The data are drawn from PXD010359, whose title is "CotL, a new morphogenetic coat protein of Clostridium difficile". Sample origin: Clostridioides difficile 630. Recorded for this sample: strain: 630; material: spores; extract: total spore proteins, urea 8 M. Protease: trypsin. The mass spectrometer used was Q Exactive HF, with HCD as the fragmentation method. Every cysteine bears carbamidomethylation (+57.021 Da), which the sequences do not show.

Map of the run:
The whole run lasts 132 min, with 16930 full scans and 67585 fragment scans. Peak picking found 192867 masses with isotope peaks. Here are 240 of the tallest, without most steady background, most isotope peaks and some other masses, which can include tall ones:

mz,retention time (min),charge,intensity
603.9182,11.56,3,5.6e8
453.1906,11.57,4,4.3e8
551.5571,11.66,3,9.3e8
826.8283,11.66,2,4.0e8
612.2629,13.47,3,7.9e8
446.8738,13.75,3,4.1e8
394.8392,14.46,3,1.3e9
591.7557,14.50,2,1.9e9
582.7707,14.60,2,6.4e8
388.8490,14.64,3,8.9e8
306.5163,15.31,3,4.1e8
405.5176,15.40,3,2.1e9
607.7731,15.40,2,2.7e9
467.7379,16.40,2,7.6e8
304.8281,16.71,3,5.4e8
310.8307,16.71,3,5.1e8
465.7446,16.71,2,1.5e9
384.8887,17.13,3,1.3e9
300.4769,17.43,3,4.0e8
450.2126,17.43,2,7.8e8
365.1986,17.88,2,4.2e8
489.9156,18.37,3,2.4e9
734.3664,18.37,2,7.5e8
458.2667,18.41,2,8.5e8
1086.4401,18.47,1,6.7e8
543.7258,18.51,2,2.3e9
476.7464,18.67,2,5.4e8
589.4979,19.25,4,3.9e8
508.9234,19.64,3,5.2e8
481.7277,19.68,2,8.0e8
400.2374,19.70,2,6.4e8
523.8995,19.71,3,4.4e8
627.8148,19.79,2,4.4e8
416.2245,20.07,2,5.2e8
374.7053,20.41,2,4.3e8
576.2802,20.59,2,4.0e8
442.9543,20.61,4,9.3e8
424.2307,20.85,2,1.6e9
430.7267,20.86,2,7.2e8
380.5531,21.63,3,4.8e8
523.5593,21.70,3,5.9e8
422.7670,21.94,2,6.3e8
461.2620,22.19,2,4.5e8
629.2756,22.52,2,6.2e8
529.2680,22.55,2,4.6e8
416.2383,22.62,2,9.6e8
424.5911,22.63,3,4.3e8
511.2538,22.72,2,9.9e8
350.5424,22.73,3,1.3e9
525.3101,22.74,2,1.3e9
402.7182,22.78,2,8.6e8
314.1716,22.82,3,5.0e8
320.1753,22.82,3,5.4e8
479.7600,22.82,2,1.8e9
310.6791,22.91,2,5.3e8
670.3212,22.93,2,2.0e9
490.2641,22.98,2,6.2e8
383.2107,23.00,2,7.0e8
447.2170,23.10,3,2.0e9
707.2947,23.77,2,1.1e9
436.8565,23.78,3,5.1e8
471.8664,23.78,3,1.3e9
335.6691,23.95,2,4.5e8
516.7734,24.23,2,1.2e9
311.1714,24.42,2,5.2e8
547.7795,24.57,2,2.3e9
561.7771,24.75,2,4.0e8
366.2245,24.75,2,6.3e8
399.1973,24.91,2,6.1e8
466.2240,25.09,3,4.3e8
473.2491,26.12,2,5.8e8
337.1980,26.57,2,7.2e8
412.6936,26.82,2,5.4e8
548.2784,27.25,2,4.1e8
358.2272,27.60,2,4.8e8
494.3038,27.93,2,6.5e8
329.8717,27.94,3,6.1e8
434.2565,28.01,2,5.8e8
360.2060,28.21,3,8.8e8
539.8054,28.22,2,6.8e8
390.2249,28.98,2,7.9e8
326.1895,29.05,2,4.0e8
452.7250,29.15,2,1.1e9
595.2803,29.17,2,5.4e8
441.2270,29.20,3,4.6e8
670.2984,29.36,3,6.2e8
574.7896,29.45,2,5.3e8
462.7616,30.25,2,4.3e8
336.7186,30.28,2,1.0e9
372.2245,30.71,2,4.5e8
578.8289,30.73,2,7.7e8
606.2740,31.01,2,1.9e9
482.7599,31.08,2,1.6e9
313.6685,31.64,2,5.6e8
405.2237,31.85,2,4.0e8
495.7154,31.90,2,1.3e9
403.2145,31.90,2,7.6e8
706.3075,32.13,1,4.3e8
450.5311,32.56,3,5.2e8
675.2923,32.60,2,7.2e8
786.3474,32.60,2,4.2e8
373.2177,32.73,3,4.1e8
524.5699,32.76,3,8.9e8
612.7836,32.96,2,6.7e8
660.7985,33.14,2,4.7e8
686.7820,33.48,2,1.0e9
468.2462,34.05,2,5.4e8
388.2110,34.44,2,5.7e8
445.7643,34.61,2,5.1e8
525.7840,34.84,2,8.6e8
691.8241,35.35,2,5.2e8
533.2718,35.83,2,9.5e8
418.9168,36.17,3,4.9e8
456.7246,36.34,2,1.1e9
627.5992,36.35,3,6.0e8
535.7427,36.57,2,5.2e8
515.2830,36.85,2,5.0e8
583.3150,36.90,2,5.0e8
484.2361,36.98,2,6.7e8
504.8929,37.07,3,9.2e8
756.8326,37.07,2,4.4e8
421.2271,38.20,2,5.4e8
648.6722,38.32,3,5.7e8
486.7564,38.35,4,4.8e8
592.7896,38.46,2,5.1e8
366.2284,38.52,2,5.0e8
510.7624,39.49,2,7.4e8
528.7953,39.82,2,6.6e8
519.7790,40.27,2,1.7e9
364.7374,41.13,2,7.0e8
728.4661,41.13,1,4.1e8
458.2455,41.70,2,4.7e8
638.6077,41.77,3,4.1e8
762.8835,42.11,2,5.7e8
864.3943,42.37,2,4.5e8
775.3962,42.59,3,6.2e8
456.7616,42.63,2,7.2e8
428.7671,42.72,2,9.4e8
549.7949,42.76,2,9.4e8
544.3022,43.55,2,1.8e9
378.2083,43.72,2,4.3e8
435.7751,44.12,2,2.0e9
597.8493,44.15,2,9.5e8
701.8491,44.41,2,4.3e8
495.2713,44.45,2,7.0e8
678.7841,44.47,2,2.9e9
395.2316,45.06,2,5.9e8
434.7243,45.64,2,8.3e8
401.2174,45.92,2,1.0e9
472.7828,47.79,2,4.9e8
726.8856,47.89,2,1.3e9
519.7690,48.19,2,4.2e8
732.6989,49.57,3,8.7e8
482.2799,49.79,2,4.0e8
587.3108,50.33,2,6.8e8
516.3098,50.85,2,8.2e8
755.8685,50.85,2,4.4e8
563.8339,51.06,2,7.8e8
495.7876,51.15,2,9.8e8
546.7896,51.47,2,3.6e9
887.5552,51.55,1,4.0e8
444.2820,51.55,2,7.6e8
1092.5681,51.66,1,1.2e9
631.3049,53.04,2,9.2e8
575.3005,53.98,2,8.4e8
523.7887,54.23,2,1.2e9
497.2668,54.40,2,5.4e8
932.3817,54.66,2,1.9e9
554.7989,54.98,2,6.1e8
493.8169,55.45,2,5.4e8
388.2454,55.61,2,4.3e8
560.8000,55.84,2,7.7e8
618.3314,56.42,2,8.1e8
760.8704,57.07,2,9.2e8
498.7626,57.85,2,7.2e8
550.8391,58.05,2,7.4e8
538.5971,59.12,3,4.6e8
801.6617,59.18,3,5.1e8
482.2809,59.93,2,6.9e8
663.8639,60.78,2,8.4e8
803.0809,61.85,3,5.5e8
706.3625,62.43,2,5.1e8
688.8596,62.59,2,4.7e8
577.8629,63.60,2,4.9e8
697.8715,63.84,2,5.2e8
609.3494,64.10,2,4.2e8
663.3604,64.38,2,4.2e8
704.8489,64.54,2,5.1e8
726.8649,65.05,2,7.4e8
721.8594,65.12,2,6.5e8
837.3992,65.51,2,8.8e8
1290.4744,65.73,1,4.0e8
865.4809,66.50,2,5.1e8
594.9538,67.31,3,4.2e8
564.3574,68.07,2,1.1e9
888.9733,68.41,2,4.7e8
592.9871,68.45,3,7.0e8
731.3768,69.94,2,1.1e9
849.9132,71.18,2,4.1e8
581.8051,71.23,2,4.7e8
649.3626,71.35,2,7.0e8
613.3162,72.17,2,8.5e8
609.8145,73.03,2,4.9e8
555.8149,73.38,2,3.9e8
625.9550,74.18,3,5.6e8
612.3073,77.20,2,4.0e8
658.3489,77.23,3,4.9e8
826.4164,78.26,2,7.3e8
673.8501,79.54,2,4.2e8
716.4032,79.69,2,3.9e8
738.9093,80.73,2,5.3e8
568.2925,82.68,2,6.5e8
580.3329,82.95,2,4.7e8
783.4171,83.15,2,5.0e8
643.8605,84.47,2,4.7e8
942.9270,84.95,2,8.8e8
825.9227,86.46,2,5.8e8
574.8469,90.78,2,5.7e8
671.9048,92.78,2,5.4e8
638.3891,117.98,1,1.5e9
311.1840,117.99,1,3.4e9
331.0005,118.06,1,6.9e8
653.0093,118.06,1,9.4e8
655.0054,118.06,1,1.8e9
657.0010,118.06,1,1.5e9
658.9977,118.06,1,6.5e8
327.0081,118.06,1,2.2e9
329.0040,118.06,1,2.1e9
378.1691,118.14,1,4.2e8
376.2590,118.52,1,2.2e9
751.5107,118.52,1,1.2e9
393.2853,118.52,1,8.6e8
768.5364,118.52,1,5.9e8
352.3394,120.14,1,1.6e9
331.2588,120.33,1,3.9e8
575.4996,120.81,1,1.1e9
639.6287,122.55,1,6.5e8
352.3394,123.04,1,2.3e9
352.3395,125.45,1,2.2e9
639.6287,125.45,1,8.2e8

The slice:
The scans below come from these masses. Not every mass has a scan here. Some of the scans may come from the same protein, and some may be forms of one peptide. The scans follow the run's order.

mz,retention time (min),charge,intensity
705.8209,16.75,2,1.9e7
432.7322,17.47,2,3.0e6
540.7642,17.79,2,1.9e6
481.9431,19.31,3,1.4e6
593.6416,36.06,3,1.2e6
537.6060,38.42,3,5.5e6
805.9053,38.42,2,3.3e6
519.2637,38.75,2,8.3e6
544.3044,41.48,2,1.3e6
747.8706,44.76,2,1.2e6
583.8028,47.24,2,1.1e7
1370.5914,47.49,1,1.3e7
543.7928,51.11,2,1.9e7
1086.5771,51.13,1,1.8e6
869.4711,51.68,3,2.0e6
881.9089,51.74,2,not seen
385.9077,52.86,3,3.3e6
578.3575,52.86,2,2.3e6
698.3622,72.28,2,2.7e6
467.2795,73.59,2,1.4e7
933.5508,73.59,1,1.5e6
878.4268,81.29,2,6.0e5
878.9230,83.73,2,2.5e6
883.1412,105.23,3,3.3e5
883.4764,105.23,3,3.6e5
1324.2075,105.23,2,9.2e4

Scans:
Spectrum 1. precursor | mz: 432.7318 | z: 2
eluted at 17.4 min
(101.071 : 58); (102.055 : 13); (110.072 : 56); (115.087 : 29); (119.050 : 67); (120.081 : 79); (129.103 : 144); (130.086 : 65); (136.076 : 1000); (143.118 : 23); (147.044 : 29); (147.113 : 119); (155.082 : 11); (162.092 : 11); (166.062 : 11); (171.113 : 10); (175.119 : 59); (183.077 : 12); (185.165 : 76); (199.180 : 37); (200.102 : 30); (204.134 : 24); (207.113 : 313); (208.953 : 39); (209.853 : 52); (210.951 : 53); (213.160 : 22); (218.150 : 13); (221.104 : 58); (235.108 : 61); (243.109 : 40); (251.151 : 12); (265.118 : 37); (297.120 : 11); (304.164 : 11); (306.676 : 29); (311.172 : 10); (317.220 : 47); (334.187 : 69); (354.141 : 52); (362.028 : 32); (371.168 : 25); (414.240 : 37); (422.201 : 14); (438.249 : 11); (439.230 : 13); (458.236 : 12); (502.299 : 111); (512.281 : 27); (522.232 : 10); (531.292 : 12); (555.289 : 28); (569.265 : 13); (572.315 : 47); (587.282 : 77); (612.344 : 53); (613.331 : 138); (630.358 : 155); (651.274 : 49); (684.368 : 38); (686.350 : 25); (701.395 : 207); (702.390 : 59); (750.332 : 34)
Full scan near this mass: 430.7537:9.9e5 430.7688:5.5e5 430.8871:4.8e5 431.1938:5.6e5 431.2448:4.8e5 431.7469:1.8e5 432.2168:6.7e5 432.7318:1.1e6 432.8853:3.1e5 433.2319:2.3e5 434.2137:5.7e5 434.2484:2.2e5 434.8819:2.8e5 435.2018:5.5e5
Ranking:
#1 YAQANGIK, 99%
Protein: D-3-phosphoglycerate dehydrogenase (serA, Q18AJ3)
Annotation:
101.071 imm. Q
129.103 y1-H2O
130.086 y1-NH3
136.076 imm. Y
143.118 internal GI-CO
147.113 y1
171.113 internal GI
200.102 internal AQ
207.113 a2
235.108 b2
243.109 internal ANG
317.220 y3
371.168 internal QANG
502.299 y5
613.331 y6-NH3
630.358 y6
684.368 y7-NH3
701.395 y7

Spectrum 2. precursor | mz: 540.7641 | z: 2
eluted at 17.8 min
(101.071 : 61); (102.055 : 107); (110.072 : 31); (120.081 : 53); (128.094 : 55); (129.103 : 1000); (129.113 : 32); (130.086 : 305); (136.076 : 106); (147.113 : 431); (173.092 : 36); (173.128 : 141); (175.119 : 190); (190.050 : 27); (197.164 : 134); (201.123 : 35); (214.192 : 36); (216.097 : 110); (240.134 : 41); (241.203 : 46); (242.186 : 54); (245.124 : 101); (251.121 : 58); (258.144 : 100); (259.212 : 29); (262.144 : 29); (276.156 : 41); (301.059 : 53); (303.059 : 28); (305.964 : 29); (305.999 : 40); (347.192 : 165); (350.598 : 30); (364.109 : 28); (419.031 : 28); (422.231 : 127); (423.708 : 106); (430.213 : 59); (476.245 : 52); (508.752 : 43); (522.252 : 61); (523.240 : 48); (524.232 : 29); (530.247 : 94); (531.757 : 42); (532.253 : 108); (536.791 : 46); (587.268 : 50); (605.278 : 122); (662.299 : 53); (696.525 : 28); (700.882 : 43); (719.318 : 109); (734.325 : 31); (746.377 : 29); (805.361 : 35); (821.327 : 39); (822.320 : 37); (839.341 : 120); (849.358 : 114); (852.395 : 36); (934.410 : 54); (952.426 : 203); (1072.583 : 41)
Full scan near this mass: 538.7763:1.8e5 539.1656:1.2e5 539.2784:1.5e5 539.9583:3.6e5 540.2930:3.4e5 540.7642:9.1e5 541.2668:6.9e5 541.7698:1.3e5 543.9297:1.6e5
Ranking:
#1 KIDSDDLM[+15.9949]K, 50%
Protein: Uncharacterized protein (BN1096_610118, A0A069AFM1), if the peptide is right
Annotation:
129.103 y1-H2O
130.086 y1-NH3
147.113 y1
214.192 a2
242.186 b2
522.252 y4
531.757 p-H2O^2+
532.253 p-NH3^2+
821.327 y7-H2O
822.320 y7-NH3
839.341 y7
934.410 b8
952.426 y8

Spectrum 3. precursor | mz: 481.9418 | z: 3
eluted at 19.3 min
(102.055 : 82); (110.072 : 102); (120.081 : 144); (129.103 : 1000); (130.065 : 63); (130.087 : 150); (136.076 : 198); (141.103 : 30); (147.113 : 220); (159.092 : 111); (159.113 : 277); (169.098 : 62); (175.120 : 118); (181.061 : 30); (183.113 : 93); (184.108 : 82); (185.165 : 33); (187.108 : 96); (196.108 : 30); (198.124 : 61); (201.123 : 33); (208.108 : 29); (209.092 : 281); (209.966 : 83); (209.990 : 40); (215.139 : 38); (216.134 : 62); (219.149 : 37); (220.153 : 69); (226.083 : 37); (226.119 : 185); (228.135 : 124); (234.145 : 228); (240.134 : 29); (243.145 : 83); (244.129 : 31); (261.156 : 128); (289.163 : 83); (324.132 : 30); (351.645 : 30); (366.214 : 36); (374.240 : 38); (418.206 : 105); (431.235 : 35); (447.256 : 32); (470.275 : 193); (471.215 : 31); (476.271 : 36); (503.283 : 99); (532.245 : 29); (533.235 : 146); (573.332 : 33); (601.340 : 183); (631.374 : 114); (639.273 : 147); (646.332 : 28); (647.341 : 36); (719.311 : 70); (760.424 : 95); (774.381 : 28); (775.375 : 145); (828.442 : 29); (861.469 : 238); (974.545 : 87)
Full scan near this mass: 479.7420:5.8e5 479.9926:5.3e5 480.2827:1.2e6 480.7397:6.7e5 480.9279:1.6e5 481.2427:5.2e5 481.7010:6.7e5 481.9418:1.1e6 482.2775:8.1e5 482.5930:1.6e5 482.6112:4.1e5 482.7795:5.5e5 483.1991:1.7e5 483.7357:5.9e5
Ranking:
#1 NKGAVITEKEINK, 99%
Protein: D-3-phosphoglycerate dehydrogenase (serA, Q18AJ3)
Annotation:
102.055 imm. E
129.103 y1-H2O
130.087 y1-NH3
147.113 y1
226.119 b2-NH3
228.135 internal GAV
243.145 b2
244.129 y2-NH3
261.156 y2
374.240 y3
431.235 y7^2+
470.275 b5
476.271 p-NH3^3+
503.283 y4
601.340 y11^2+
631.374 y5
760.424 y6
861.469 y7
974.545 y8

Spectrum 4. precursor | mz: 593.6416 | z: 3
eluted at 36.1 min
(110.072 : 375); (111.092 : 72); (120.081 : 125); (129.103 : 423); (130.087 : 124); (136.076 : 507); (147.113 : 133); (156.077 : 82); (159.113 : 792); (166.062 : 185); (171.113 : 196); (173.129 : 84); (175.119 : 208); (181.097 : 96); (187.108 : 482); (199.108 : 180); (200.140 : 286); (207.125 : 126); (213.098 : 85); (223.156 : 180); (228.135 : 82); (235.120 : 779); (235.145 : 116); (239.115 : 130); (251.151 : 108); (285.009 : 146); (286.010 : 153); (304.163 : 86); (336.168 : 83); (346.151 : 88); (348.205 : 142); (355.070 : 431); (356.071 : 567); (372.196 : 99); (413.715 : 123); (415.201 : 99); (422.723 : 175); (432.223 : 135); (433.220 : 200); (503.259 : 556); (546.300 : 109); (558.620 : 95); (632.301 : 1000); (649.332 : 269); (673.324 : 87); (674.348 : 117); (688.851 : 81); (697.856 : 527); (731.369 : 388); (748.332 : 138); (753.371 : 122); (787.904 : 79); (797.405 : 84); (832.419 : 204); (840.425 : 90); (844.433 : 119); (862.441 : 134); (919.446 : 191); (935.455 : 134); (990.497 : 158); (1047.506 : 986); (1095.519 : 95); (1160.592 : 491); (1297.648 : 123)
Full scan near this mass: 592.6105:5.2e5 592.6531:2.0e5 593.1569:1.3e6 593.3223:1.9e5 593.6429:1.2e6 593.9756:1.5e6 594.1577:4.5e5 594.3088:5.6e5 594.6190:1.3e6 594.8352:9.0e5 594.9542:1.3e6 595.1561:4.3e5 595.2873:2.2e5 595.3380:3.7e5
Ranking:
#1 VSPTPHIGASTVEAQER, 99%
Protein: D-3-phosphoglycerate dehydrogenase (serA, Q18AJ3)
Annotation:
110.072 imm. H
159.113 a2
171.113 internal IG
175.119 y1
181.097 internal PT-H2O
187.108 b2
199.108 internal PT
207.125 internal PH-CO
223.156 internal HI-CO
235.120 internal PH
251.151 internal HI
304.163 y2
336.168 internal TPH
348.205 internal PHI
415.201 y3-NH3
432.223 y3
433.220 internal PTPH
503.259 y4
546.300 internal PTPHI
632.301 y5
649.332 y12^2+
674.348 b14^2+
688.851 y13-H2O^2+
697.856 y13^2+
731.369 y6
787.904 y15-H2O^2+
832.419 y7
840.425 y16^2+
919.446 y8
990.497 y9
1047.506 y10
1160.592 y11
1297.648 y12

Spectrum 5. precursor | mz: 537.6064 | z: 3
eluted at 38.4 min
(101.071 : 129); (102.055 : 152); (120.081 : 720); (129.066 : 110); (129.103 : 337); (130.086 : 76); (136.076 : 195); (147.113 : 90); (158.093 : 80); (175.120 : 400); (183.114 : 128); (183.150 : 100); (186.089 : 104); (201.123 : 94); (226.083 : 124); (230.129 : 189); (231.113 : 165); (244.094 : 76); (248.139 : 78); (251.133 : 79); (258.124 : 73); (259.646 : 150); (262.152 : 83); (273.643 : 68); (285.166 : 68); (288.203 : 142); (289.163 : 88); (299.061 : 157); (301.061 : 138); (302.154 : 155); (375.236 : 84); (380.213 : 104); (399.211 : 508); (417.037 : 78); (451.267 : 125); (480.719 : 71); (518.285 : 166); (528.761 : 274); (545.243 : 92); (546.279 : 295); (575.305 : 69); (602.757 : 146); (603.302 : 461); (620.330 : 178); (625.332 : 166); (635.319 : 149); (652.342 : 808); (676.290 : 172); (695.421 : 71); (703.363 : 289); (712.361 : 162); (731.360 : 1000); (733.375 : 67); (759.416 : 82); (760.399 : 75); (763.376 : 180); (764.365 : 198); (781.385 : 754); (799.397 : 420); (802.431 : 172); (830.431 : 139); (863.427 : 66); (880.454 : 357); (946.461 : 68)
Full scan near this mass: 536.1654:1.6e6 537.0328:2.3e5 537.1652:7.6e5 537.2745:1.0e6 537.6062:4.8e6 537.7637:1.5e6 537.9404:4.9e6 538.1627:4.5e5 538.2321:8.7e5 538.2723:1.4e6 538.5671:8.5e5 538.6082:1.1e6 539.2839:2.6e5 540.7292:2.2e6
Ranking:
#1 RQNFGQVENSYIR, 99%
Protein: Tellurium resistance protein terD3 (terD3, Q187B0)
Annotation:
101.071 imm. Q
102.055 imm. E
120.081 imm. F
136.076 imm. Y
158.093 y1-NH3
175.120 y1
186.089 internal GQ
226.083 internal EN-H2O
244.094 internal EN
273.643 b4^2+
285.166 b2
288.203 y2
302.154 b5^2+
399.211 b3
451.267 y3
518.285 a4
546.279 b4
575.305 a5
603.302 b5
635.319 y5-NH3
652.342 y5
703.363 a6
731.360 b6
763.376 y6-H2O
764.365 y6-NH3
781.385 y6
802.431 a7
830.431 b7
863.427 y7-NH3
880.454 y7
Probably co-isolated: QFSSSYLSR/2 at m/z 537.76, with y2 262.152, y3 375.236, y5 625.332, y6 712.361, y7 799.397, y8 946.461

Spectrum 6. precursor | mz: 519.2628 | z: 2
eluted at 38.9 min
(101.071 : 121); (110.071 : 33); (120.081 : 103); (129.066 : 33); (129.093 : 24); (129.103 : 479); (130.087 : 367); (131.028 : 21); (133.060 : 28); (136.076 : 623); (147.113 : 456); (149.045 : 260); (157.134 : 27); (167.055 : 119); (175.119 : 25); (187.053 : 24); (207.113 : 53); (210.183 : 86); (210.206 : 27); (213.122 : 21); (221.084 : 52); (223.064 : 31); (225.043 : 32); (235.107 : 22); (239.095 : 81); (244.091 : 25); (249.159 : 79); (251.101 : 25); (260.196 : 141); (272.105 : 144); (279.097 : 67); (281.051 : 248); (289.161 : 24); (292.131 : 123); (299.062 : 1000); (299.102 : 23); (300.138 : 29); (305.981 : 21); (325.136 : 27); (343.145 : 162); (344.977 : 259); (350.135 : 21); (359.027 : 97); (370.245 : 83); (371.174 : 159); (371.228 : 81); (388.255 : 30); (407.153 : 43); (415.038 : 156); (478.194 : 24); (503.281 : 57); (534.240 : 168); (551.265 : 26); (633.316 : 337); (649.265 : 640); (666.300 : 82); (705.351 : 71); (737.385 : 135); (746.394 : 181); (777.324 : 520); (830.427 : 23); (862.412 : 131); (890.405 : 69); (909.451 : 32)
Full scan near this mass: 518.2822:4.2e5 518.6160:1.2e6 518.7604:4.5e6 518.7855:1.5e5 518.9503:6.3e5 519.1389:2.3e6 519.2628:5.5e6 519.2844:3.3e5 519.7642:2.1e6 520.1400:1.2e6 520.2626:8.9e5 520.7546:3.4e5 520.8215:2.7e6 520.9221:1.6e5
Ranking:
#1 GAYLINCAR, 25%
Protein: D-3-phosphoglycerate dehydrogenase (serA, Q18AJ3), if the peptide is right
Annotation:
101.071 a2
129.066 b2
136.076 imm. Y
175.119 y1
292.131 b3
633.316 y5
746.394 y6
909.451 y7

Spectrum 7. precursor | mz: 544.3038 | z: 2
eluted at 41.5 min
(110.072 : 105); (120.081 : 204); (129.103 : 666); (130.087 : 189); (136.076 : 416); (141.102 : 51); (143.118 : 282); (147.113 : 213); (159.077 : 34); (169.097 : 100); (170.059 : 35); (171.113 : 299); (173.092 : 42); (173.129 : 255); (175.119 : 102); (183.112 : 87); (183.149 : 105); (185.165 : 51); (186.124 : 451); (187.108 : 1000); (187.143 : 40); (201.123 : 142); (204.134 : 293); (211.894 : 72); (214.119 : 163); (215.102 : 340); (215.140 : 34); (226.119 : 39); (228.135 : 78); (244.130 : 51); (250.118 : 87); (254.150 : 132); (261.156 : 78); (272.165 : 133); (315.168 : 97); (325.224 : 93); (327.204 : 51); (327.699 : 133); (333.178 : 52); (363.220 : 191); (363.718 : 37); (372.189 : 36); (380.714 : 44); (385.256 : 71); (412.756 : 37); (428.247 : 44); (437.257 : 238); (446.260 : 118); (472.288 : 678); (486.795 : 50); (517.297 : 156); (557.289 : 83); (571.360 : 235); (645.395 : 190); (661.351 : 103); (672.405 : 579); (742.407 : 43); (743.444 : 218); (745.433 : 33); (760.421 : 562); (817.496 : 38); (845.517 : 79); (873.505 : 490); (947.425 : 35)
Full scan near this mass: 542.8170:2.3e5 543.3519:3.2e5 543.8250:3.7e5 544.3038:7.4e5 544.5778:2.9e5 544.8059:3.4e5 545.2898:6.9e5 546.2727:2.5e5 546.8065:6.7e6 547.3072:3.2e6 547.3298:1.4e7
Ranking:
#1 DVIDKALEGK, 99%
Protein: D-3-phosphoglycerate dehydrogenase (serA, Q18AJ3)
Annotation:
129.103 y1-H2O
130.087 y1-NH3
147.113 y1
186.124 y2-H2O
187.108 a2
204.134 y2
215.102 b2
315.168 y3-H2O
333.178 y3
380.714 y7^2+
428.247 y4-H2O
437.257 y8^2+
446.260 y4
486.795 y9^2+
517.297 y5
645.395 y6
742.407 y7-H2O
760.421 y7
873.505 y8

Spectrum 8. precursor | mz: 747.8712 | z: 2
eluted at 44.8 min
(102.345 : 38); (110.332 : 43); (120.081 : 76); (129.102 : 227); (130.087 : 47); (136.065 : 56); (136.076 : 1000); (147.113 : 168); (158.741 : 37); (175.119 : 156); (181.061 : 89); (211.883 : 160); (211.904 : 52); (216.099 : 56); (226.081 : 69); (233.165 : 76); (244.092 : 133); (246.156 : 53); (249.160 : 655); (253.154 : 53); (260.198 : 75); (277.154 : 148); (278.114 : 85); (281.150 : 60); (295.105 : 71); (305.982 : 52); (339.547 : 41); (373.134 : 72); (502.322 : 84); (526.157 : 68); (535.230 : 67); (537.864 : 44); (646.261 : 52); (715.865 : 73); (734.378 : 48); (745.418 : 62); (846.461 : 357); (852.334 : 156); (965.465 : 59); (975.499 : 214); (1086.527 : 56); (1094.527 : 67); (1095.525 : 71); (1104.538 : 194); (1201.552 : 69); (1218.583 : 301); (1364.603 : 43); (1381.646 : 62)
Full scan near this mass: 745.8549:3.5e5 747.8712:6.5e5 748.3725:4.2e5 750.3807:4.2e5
Ranking:
#1 IYNEETNEELIK, 99%
Protein: Tellurium resistance protein terD3 (terD3, Q187B0)
Annotation:
129.102 y1-H2O
130.087 y1-NH3
136.076 imm. Y
147.113 y1
216.099 internal TN
226.081 internal NE-H2O
244.092 internal NE
249.160 a2
260.198 y2
277.154 b2
278.114 internal YN
373.134 internal NEE
502.322 y4
745.418 y6
846.461 y7
975.499 y8
1086.527 y9-H2O
1104.538 y9
1201.552 y10-NH3
1218.583 y10
1364.603 y11-NH3
1381.646 y11

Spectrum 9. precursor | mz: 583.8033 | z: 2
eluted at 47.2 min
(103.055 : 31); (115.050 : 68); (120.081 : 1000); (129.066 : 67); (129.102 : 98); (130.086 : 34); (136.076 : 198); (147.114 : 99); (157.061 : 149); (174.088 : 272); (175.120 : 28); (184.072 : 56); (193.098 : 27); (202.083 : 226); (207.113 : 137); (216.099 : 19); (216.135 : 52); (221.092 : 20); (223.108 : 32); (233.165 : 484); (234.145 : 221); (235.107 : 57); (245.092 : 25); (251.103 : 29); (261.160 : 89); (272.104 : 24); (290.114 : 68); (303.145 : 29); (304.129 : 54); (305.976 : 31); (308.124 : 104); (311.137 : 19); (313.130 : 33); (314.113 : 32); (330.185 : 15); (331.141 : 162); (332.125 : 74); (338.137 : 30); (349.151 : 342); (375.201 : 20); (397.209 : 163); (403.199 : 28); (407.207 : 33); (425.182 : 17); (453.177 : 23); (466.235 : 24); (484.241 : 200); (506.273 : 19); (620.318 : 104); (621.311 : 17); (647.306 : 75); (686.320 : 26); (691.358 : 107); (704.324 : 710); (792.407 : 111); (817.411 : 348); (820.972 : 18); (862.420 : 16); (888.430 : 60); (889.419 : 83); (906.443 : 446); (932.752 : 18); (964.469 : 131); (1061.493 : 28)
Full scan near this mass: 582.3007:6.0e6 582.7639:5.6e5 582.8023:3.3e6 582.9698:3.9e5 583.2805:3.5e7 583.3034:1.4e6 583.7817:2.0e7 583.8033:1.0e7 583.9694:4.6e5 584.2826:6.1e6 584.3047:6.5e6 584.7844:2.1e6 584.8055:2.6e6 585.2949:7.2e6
Ranking:
#1 FINTANVTMR, 99%
Protein: D-3-phosphoglycerate dehydrogenase (serA, Q18AJ3)
Annotation:
120.081 imm. F
175.120 y1
233.165 a2
261.160 b2
375.201 b3
407.207 y3
506.273 y4
620.318 y5
691.358 y6
792.407 y7
888.430 y8-H2O
889.419 y8-NH3
906.443 y8
Probably co-isolated: NSFIGYSYSK/2 at m/z 583.28, with y1 147.114, b2 202.083, y2 234.145, b3 349.151, y3 397.209, y4 484.241, y5 647.306, y6 704.324, y7 817.411

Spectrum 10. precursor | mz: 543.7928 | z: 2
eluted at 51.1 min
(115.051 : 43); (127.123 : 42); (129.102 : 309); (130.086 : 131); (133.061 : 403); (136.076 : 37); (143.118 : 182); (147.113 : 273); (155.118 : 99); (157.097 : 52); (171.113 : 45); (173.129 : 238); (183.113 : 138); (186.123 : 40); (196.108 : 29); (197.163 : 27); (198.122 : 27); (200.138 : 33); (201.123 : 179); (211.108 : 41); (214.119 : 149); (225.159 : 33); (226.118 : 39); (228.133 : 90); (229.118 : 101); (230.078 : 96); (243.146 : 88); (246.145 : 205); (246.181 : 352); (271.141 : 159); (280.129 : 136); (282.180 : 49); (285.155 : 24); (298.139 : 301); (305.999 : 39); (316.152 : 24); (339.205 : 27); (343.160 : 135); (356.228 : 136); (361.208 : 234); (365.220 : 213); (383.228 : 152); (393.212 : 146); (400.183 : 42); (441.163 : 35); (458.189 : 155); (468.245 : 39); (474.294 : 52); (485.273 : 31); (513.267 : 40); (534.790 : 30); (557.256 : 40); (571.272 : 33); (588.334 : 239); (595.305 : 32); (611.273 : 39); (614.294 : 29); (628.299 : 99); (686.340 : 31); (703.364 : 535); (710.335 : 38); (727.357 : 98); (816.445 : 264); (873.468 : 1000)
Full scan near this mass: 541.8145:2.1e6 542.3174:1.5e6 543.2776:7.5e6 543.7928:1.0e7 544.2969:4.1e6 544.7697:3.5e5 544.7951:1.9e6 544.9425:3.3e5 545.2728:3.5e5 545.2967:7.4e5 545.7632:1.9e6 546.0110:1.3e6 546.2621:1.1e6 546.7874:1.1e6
Ranking:
#1 GGVGLDNIDVK, 99%
Protein: D-3-phosphoglycerate dehydrogenase (serA, Q18AJ3)
Annotation:
115.051 b2
129.102 y1-H2O
130.086 y1-NH3
143.118 internal GL-CO
147.113 y1
157.097 internal GV
171.113 internal GL
186.123 a3
196.108 b3-H2O
200.138 internal NI-CO
201.123 internal LD-CO
214.119 b3
228.133 internal NI
229.118 internal LD
230.078 internal DN
243.146 a4
246.181 y2
271.141 b4
343.160 internal LDN
361.208 y3
400.183 internal GLDN
458.189 internal DNID
474.294 y4
534.790 p-H2O^2+
588.334 y5
686.340 y6-NH3
703.364 y6
816.445 y7
873.468 y8

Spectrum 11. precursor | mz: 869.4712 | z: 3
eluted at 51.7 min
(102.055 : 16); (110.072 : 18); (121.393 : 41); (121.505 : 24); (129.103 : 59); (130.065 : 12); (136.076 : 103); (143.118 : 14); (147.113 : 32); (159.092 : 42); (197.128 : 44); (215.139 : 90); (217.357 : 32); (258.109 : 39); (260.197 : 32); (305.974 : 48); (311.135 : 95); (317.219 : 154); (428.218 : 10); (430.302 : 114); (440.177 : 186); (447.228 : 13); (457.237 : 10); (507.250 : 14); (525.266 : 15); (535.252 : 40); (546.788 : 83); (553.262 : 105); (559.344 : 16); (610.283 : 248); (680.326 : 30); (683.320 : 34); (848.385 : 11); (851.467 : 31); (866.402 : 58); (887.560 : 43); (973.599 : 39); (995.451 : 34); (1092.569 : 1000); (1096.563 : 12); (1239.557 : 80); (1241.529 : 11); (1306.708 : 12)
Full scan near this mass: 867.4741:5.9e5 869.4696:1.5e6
Ranking: unknown

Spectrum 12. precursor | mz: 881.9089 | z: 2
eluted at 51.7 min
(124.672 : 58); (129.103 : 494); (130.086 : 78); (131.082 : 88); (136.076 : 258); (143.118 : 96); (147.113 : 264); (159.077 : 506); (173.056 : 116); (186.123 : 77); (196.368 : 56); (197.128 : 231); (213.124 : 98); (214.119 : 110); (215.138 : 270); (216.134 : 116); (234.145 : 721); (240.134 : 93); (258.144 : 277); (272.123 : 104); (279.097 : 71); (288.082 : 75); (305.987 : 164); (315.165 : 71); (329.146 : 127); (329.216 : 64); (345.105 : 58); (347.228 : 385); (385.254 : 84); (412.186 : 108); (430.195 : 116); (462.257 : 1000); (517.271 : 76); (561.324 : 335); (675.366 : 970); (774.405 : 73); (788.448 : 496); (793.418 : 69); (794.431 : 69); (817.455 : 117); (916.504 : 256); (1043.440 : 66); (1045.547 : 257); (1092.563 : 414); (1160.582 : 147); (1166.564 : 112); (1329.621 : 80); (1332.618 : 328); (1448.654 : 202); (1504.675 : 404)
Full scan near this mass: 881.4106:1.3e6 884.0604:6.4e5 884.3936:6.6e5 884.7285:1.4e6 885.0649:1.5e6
Ranking:
#1 TGVGDGDDEQINVDLSK picked at isotope +1, 99%
Protein: Tellurium resistance protein terD3 (terD3, Q187B0)
Annotation:
129.103 y1-H2O
130.086 y1-NH3
131.082 a2
147.113 y1
159.077 b2
173.056 internal GD
186.123 internal NV-CO
214.119 internal NV
216.134 y2-H2O
234.145 y2
240.134 b3-H2O
258.144 b3
272.123 internal VGD
288.082 internal DGD
315.165 b4
329.146 internal NVD
329.216 y3-H2O
345.105 internal GDGD
347.228 y3
412.186 b5-H2O
430.195 b5
462.257 y4
561.324 y5
675.366 y6
788.448 y7
916.504 y8
1045.547 y9
1160.582 y10
1332.618 y12
1504.675 y14

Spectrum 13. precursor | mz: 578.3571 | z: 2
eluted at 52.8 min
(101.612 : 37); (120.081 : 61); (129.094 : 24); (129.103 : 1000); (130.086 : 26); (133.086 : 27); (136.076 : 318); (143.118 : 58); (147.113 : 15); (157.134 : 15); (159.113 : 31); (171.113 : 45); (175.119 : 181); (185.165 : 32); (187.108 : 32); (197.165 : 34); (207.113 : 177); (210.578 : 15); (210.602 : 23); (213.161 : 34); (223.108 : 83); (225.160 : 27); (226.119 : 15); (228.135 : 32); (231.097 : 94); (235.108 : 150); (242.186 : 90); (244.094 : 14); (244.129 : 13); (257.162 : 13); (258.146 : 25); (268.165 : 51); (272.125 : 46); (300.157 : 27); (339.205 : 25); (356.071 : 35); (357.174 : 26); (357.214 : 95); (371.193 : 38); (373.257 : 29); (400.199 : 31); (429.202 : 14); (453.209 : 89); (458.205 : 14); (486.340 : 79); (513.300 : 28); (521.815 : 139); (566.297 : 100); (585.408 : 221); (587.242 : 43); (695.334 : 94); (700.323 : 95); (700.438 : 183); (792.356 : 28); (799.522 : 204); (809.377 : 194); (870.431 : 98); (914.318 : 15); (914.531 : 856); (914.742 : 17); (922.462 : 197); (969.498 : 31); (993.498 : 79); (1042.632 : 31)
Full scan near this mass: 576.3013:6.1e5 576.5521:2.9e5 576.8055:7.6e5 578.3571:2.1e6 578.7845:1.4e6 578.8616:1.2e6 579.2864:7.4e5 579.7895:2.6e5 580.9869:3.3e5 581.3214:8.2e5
Ranking:
#1 LKDVDVLVVR, 99%
Protein: D-3-phosphoglycerate dehydrogenase (serA, Q18AJ3)
Annotation:
175.119 y1
225.160 b2-NH3
242.186 b2
257.162 y2-NH3
339.205 b3-H2O
357.214 b3
373.257 y3
429.202 internal DVDV
486.340 y4
513.300 y9-NH3^2+
521.815 y9^2+
585.408 y5
700.438 y6
914.531 y8
1042.632 y9
Probably co-isolated: YALNEIYDR/2 at m/z 578.79, with b2 235.108, y3 453.209, y4 566.297, y5 695.334, y6 809.377, y7 922.462, y8 993.498

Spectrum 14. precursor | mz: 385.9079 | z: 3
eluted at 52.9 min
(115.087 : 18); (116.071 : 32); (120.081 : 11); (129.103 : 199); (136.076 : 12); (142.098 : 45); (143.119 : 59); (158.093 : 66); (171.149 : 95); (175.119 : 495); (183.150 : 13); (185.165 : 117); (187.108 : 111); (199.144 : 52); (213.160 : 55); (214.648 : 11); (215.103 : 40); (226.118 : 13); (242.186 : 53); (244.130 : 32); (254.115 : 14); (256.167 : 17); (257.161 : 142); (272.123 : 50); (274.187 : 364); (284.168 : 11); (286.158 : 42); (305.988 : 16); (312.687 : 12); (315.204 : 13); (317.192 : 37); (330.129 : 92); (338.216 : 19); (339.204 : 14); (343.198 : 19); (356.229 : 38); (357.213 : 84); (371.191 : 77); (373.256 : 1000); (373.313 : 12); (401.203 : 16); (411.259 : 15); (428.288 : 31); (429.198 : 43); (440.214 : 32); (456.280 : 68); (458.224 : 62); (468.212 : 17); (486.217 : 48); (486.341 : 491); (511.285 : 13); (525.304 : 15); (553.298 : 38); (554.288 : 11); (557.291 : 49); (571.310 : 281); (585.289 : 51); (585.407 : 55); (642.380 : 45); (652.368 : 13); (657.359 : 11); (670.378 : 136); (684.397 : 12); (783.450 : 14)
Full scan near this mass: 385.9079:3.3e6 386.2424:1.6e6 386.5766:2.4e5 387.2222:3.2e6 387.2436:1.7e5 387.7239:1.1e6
The same neutral mass as scan 13, at another charge and at about the same time. Shared peaks include scan 13's b2, b3, y1, y3, y4 and y5.
Ranking:
#1 LKDVDVLVVR, 98%
Protein: D-3-phosphoglycerate dehydrogenase (serA, Q18AJ3)
Annotation:
158.093 y1-NH3
171.149 internal VV-CO
175.119 y1
185.165 internal VL-CO
187.108 internal DV-CO
199.144 internal VV
213.160 internal VL
215.103 internal DV
242.186 b2
244.130 internal KD
257.161 y2-NH3
274.187 y2
286.158 b5^2+
330.129 internal DVD
339.204 b3-H2O
343.198 internal KDV
356.229 y3-NH3
357.213 b3
373.256 y3
428.288 a4
429.198 internal DVDV
456.280 b4
458.224 internal KDVD
486.341 y4
553.298 b5-H2O
554.288 b5-NH3
571.310 b5
585.407 y5
642.380 a6
652.368 b6-H2O
670.378 b6

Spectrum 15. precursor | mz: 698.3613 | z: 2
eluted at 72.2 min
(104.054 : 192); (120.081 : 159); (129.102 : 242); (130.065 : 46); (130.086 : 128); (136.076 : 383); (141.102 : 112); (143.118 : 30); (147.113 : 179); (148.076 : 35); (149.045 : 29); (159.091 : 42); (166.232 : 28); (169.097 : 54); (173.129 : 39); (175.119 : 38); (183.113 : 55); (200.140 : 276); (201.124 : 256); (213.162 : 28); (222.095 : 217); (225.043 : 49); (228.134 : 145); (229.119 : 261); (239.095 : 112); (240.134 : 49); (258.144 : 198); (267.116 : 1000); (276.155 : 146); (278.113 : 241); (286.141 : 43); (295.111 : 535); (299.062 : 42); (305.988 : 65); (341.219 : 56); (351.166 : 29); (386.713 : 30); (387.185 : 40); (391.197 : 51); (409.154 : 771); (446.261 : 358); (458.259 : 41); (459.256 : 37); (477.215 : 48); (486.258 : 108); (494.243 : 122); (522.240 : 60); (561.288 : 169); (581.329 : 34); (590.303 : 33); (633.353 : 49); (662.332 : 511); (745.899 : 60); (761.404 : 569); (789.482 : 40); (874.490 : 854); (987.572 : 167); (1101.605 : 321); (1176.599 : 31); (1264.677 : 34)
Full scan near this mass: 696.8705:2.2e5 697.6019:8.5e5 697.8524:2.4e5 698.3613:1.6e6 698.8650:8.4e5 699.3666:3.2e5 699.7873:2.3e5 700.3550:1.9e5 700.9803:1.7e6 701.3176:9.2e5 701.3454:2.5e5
Ranking:
#1 MYNILVTDGIEK, 99%
Protein: D-3-phosphoglycerate dehydrogenase (serA, Q18AJ3)
Annotation:
104.054 imm. M
129.102 y1-H2O
130.086 y1-NH3
136.076 imm. Y
147.113 y1
173.129 internal VT-CO
183.113 internal VT-H2O
200.140 internal NI-CO
201.124 internal VT
228.134 internal NI
258.144 y2-H2O
267.116 a2
276.155 y2
278.113 internal YN
286.141 internal DGI
295.111 b2
341.219 internal NIL
387.185 internal TDGI
391.197 internal YNI
409.154 b3
446.261 y4
494.243 a4
522.240 b4
561.288 y5
662.332 y6
761.404 y7
874.490 y8
987.572 y9
1264.677 y11

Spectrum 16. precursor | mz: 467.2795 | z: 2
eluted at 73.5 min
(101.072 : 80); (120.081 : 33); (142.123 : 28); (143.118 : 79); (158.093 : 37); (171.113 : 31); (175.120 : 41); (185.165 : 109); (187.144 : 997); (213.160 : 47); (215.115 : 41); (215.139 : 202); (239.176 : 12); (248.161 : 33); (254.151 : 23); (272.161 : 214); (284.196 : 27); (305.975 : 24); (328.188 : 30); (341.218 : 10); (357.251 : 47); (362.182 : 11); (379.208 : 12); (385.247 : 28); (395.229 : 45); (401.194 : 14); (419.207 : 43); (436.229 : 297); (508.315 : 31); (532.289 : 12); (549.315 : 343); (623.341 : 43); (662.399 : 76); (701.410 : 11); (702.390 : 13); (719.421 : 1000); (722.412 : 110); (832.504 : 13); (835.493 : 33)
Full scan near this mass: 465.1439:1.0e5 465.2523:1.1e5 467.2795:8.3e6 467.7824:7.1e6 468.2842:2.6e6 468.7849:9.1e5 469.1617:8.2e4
Ranking:
#1 TLGLIGFGR, 99%
Protein: D-3-phosphoglycerate dehydrogenase (serA, Q18AJ3)
Annotation:
120.081 imm. F
143.118 internal LG-CO
158.093 y1-NH3
171.113 internal LG
175.120 y1
187.144 a2
215.115 y2-NH3
215.139 b2
254.151 b3-H2O
272.161 b3
284.196 internal LGL
341.218 internal GLIG
357.251 a4
362.182 y3-NH3
379.208 y3
385.247 b4
419.207 y4-NH3
436.229 y4
532.289 y5-NH3
549.315 y5
662.399 y6
702.390 y7-NH3
719.421 y7
832.504 y8
Probably co-isolated: VLVDIFTK/2 at m/z 467.78, with b2 213.160, y2 248.161, y3 395.229, y4 508.315, y5 623.341, y6 722.412, y7 835.493

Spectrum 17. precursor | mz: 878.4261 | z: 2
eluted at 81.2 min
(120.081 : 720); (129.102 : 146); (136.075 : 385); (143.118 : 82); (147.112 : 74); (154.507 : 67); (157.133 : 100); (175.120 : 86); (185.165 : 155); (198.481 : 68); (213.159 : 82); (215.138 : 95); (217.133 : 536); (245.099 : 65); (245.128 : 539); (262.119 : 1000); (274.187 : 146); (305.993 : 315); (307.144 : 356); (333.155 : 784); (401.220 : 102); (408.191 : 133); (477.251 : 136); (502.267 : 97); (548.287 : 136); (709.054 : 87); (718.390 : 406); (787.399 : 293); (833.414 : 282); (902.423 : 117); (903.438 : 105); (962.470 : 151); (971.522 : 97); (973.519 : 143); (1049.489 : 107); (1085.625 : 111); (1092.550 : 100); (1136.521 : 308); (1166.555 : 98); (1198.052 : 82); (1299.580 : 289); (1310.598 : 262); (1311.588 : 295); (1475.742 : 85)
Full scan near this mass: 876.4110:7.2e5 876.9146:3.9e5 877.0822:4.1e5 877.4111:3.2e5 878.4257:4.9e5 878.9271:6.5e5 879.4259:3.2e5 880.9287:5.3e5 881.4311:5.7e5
Ranking:
#1 FNALGSGFEDGLAGLCK, 99%
Protein: Tellurium resistance protein terD3 (terD3, Q187B0)
Annotation:
120.081 imm. F
129.102 y1-H2O
147.112 y1
262.119 b2
307.144 y2
333.155 b3
477.251 y4
548.287 y5
718.390 y7
833.414 y8
962.470 y9
1166.555 y11
1310.598 y13

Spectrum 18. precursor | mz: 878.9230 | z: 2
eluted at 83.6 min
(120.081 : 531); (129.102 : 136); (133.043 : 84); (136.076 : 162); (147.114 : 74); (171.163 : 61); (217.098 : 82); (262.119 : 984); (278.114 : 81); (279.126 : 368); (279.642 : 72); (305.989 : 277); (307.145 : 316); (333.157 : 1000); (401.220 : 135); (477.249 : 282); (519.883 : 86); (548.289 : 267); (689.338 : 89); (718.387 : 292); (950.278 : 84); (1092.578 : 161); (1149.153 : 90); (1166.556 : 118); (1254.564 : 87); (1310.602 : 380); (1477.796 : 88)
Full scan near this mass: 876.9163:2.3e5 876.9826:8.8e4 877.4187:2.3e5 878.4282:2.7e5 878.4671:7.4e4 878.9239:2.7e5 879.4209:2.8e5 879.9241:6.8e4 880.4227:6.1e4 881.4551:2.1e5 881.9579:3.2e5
Ranking:
#1 FNALGSGFEDGLAGLCK picked at isotope +1, 99%
Protein: Tellurium resistance protein terD3 (terD3, Q187B0)
Annotation:
120.081 imm. F
129.102 y1-H2O
133.043 imm. C(cam)
147.114 y1
262.119 b2
307.145 y2
333.157 b3
477.249 y4
548.289 y5
718.387 y7
1166.556 y11
1310.602 y13

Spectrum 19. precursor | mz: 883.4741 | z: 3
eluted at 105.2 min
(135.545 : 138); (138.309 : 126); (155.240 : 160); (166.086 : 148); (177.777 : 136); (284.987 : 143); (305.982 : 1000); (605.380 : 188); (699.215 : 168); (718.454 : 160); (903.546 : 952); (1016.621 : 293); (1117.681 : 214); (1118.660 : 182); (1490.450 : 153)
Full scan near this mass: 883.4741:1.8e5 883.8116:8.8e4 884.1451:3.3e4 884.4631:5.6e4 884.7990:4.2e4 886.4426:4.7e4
Ranking:
#1 VM[+15.9949]NTPNASSISVAELTIGQLFVLAR picked at isotope +1, 50%
#2 VM[+15.9949]NTPN[+0.9840]ASSISVAELTIGQLFVLAR, 5%
#3 VM[+15.9949]N[+0.9840]TPNASSISVAELTIGQLFVLAR, 5%
Protein: D-3-phosphoglycerate dehydrogenase (serA, Q18AJ3), if the peptide is right
Annotation under the best match:
605.380 y5
903.546 y8
1016.621 y9
1117.681 y10

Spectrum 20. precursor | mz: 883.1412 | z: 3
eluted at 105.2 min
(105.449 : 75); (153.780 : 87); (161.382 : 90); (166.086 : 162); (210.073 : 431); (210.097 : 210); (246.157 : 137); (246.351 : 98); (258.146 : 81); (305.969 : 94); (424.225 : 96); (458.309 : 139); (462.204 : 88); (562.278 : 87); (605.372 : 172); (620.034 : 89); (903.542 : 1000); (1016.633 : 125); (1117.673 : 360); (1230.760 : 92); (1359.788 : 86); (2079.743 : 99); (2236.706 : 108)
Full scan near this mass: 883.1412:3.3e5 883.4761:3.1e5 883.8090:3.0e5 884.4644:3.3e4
Ranking:
#1 VM[+15.9949]NTPNASSISVAELTIGQLFVLAR, 90%
Protein: D-3-phosphoglycerate dehydrogenase (serA, Q18AJ3)
Annotation:
246.157 y2
258.146 internal SVA
458.309 y4
462.204 b4
605.372 y5
903.542 y8
1016.633 y9
1117.673 y10
1230.760 y11
1359.788 y12

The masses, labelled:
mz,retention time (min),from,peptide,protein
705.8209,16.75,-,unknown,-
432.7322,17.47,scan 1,YAQANGIK,serA
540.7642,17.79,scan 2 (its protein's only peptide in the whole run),KIDSDDLM[+15.9949]K (only a guess),"Uncharacterized protein (A0A069AFM1), if the peptide is right (rests on one peptide)"
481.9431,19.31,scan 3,NKGAVITEKEINK,serA
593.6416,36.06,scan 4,VSPTPHIGASTVEAQER,serA
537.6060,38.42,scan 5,RQNFGQVENSYIR,terD3
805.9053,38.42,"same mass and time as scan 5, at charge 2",RQNFGQVENSYIR,terD3
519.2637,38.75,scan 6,GAYLINCAR (only a guess),"serA, if the peptide is right"
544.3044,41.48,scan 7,DVIDKALEGK,serA
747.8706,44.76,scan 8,IYNEETNEELIK,terD3
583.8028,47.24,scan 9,FINTANVTMR,serA
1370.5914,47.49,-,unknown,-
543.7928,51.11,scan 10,GGVGLDNIDVK,serA
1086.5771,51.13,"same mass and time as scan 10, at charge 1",GGVGLDNIDVK,serA
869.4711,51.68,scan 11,unknown,-
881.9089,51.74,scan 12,TGVGDGDDEQINVDLSK picked at isotope +1,terD3
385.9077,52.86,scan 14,LKDVDVLVVR,serA
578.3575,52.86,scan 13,LKDVDVLVVR,serA
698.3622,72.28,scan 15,MYNILVTDGIEK,serA
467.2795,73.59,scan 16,TLGLIGFGR,serA
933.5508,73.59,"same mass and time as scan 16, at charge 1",TLGLIGFGR,serA
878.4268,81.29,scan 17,FNALGSGFEDGLAGLCK,terD3
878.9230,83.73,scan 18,FNALGSGFEDGLAGLCK picked at isotope +1,terD3
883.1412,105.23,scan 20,VM[+15.9949]NTPNASSISVAELTIGQLFVLAR,serA
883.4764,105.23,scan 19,VM[+15.9949]NTPNASSISVAELTIGQLFVLAR picked at isotope +1 (only a guess),"serA, if the peptide is right"
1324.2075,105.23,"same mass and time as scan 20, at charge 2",VM[+15.9949]NTPNASSISVAELTIGQLFVLAR,serA

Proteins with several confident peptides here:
- Scans 1, 3, 4, 7, 9, 10, 13, 14, 15, 16 and 20: 10 peptides of D-3-phosphoglycerate dehydrogenase (serA, Q18AJ3). These scans cover residues 1-12, 39-48, 56-65, 73-126, 144-152, 207-219 and 273-289 of its 313 residues. Scans 6 and 19 may belong here too.
- Scans 5, 8, 12, 17 and 18: 4 peptides of Tellurium resistance protein terD3 (terD3, Q187B0). These scans cover residues 82-98, 119-143 and 170-186 of its 193 residues.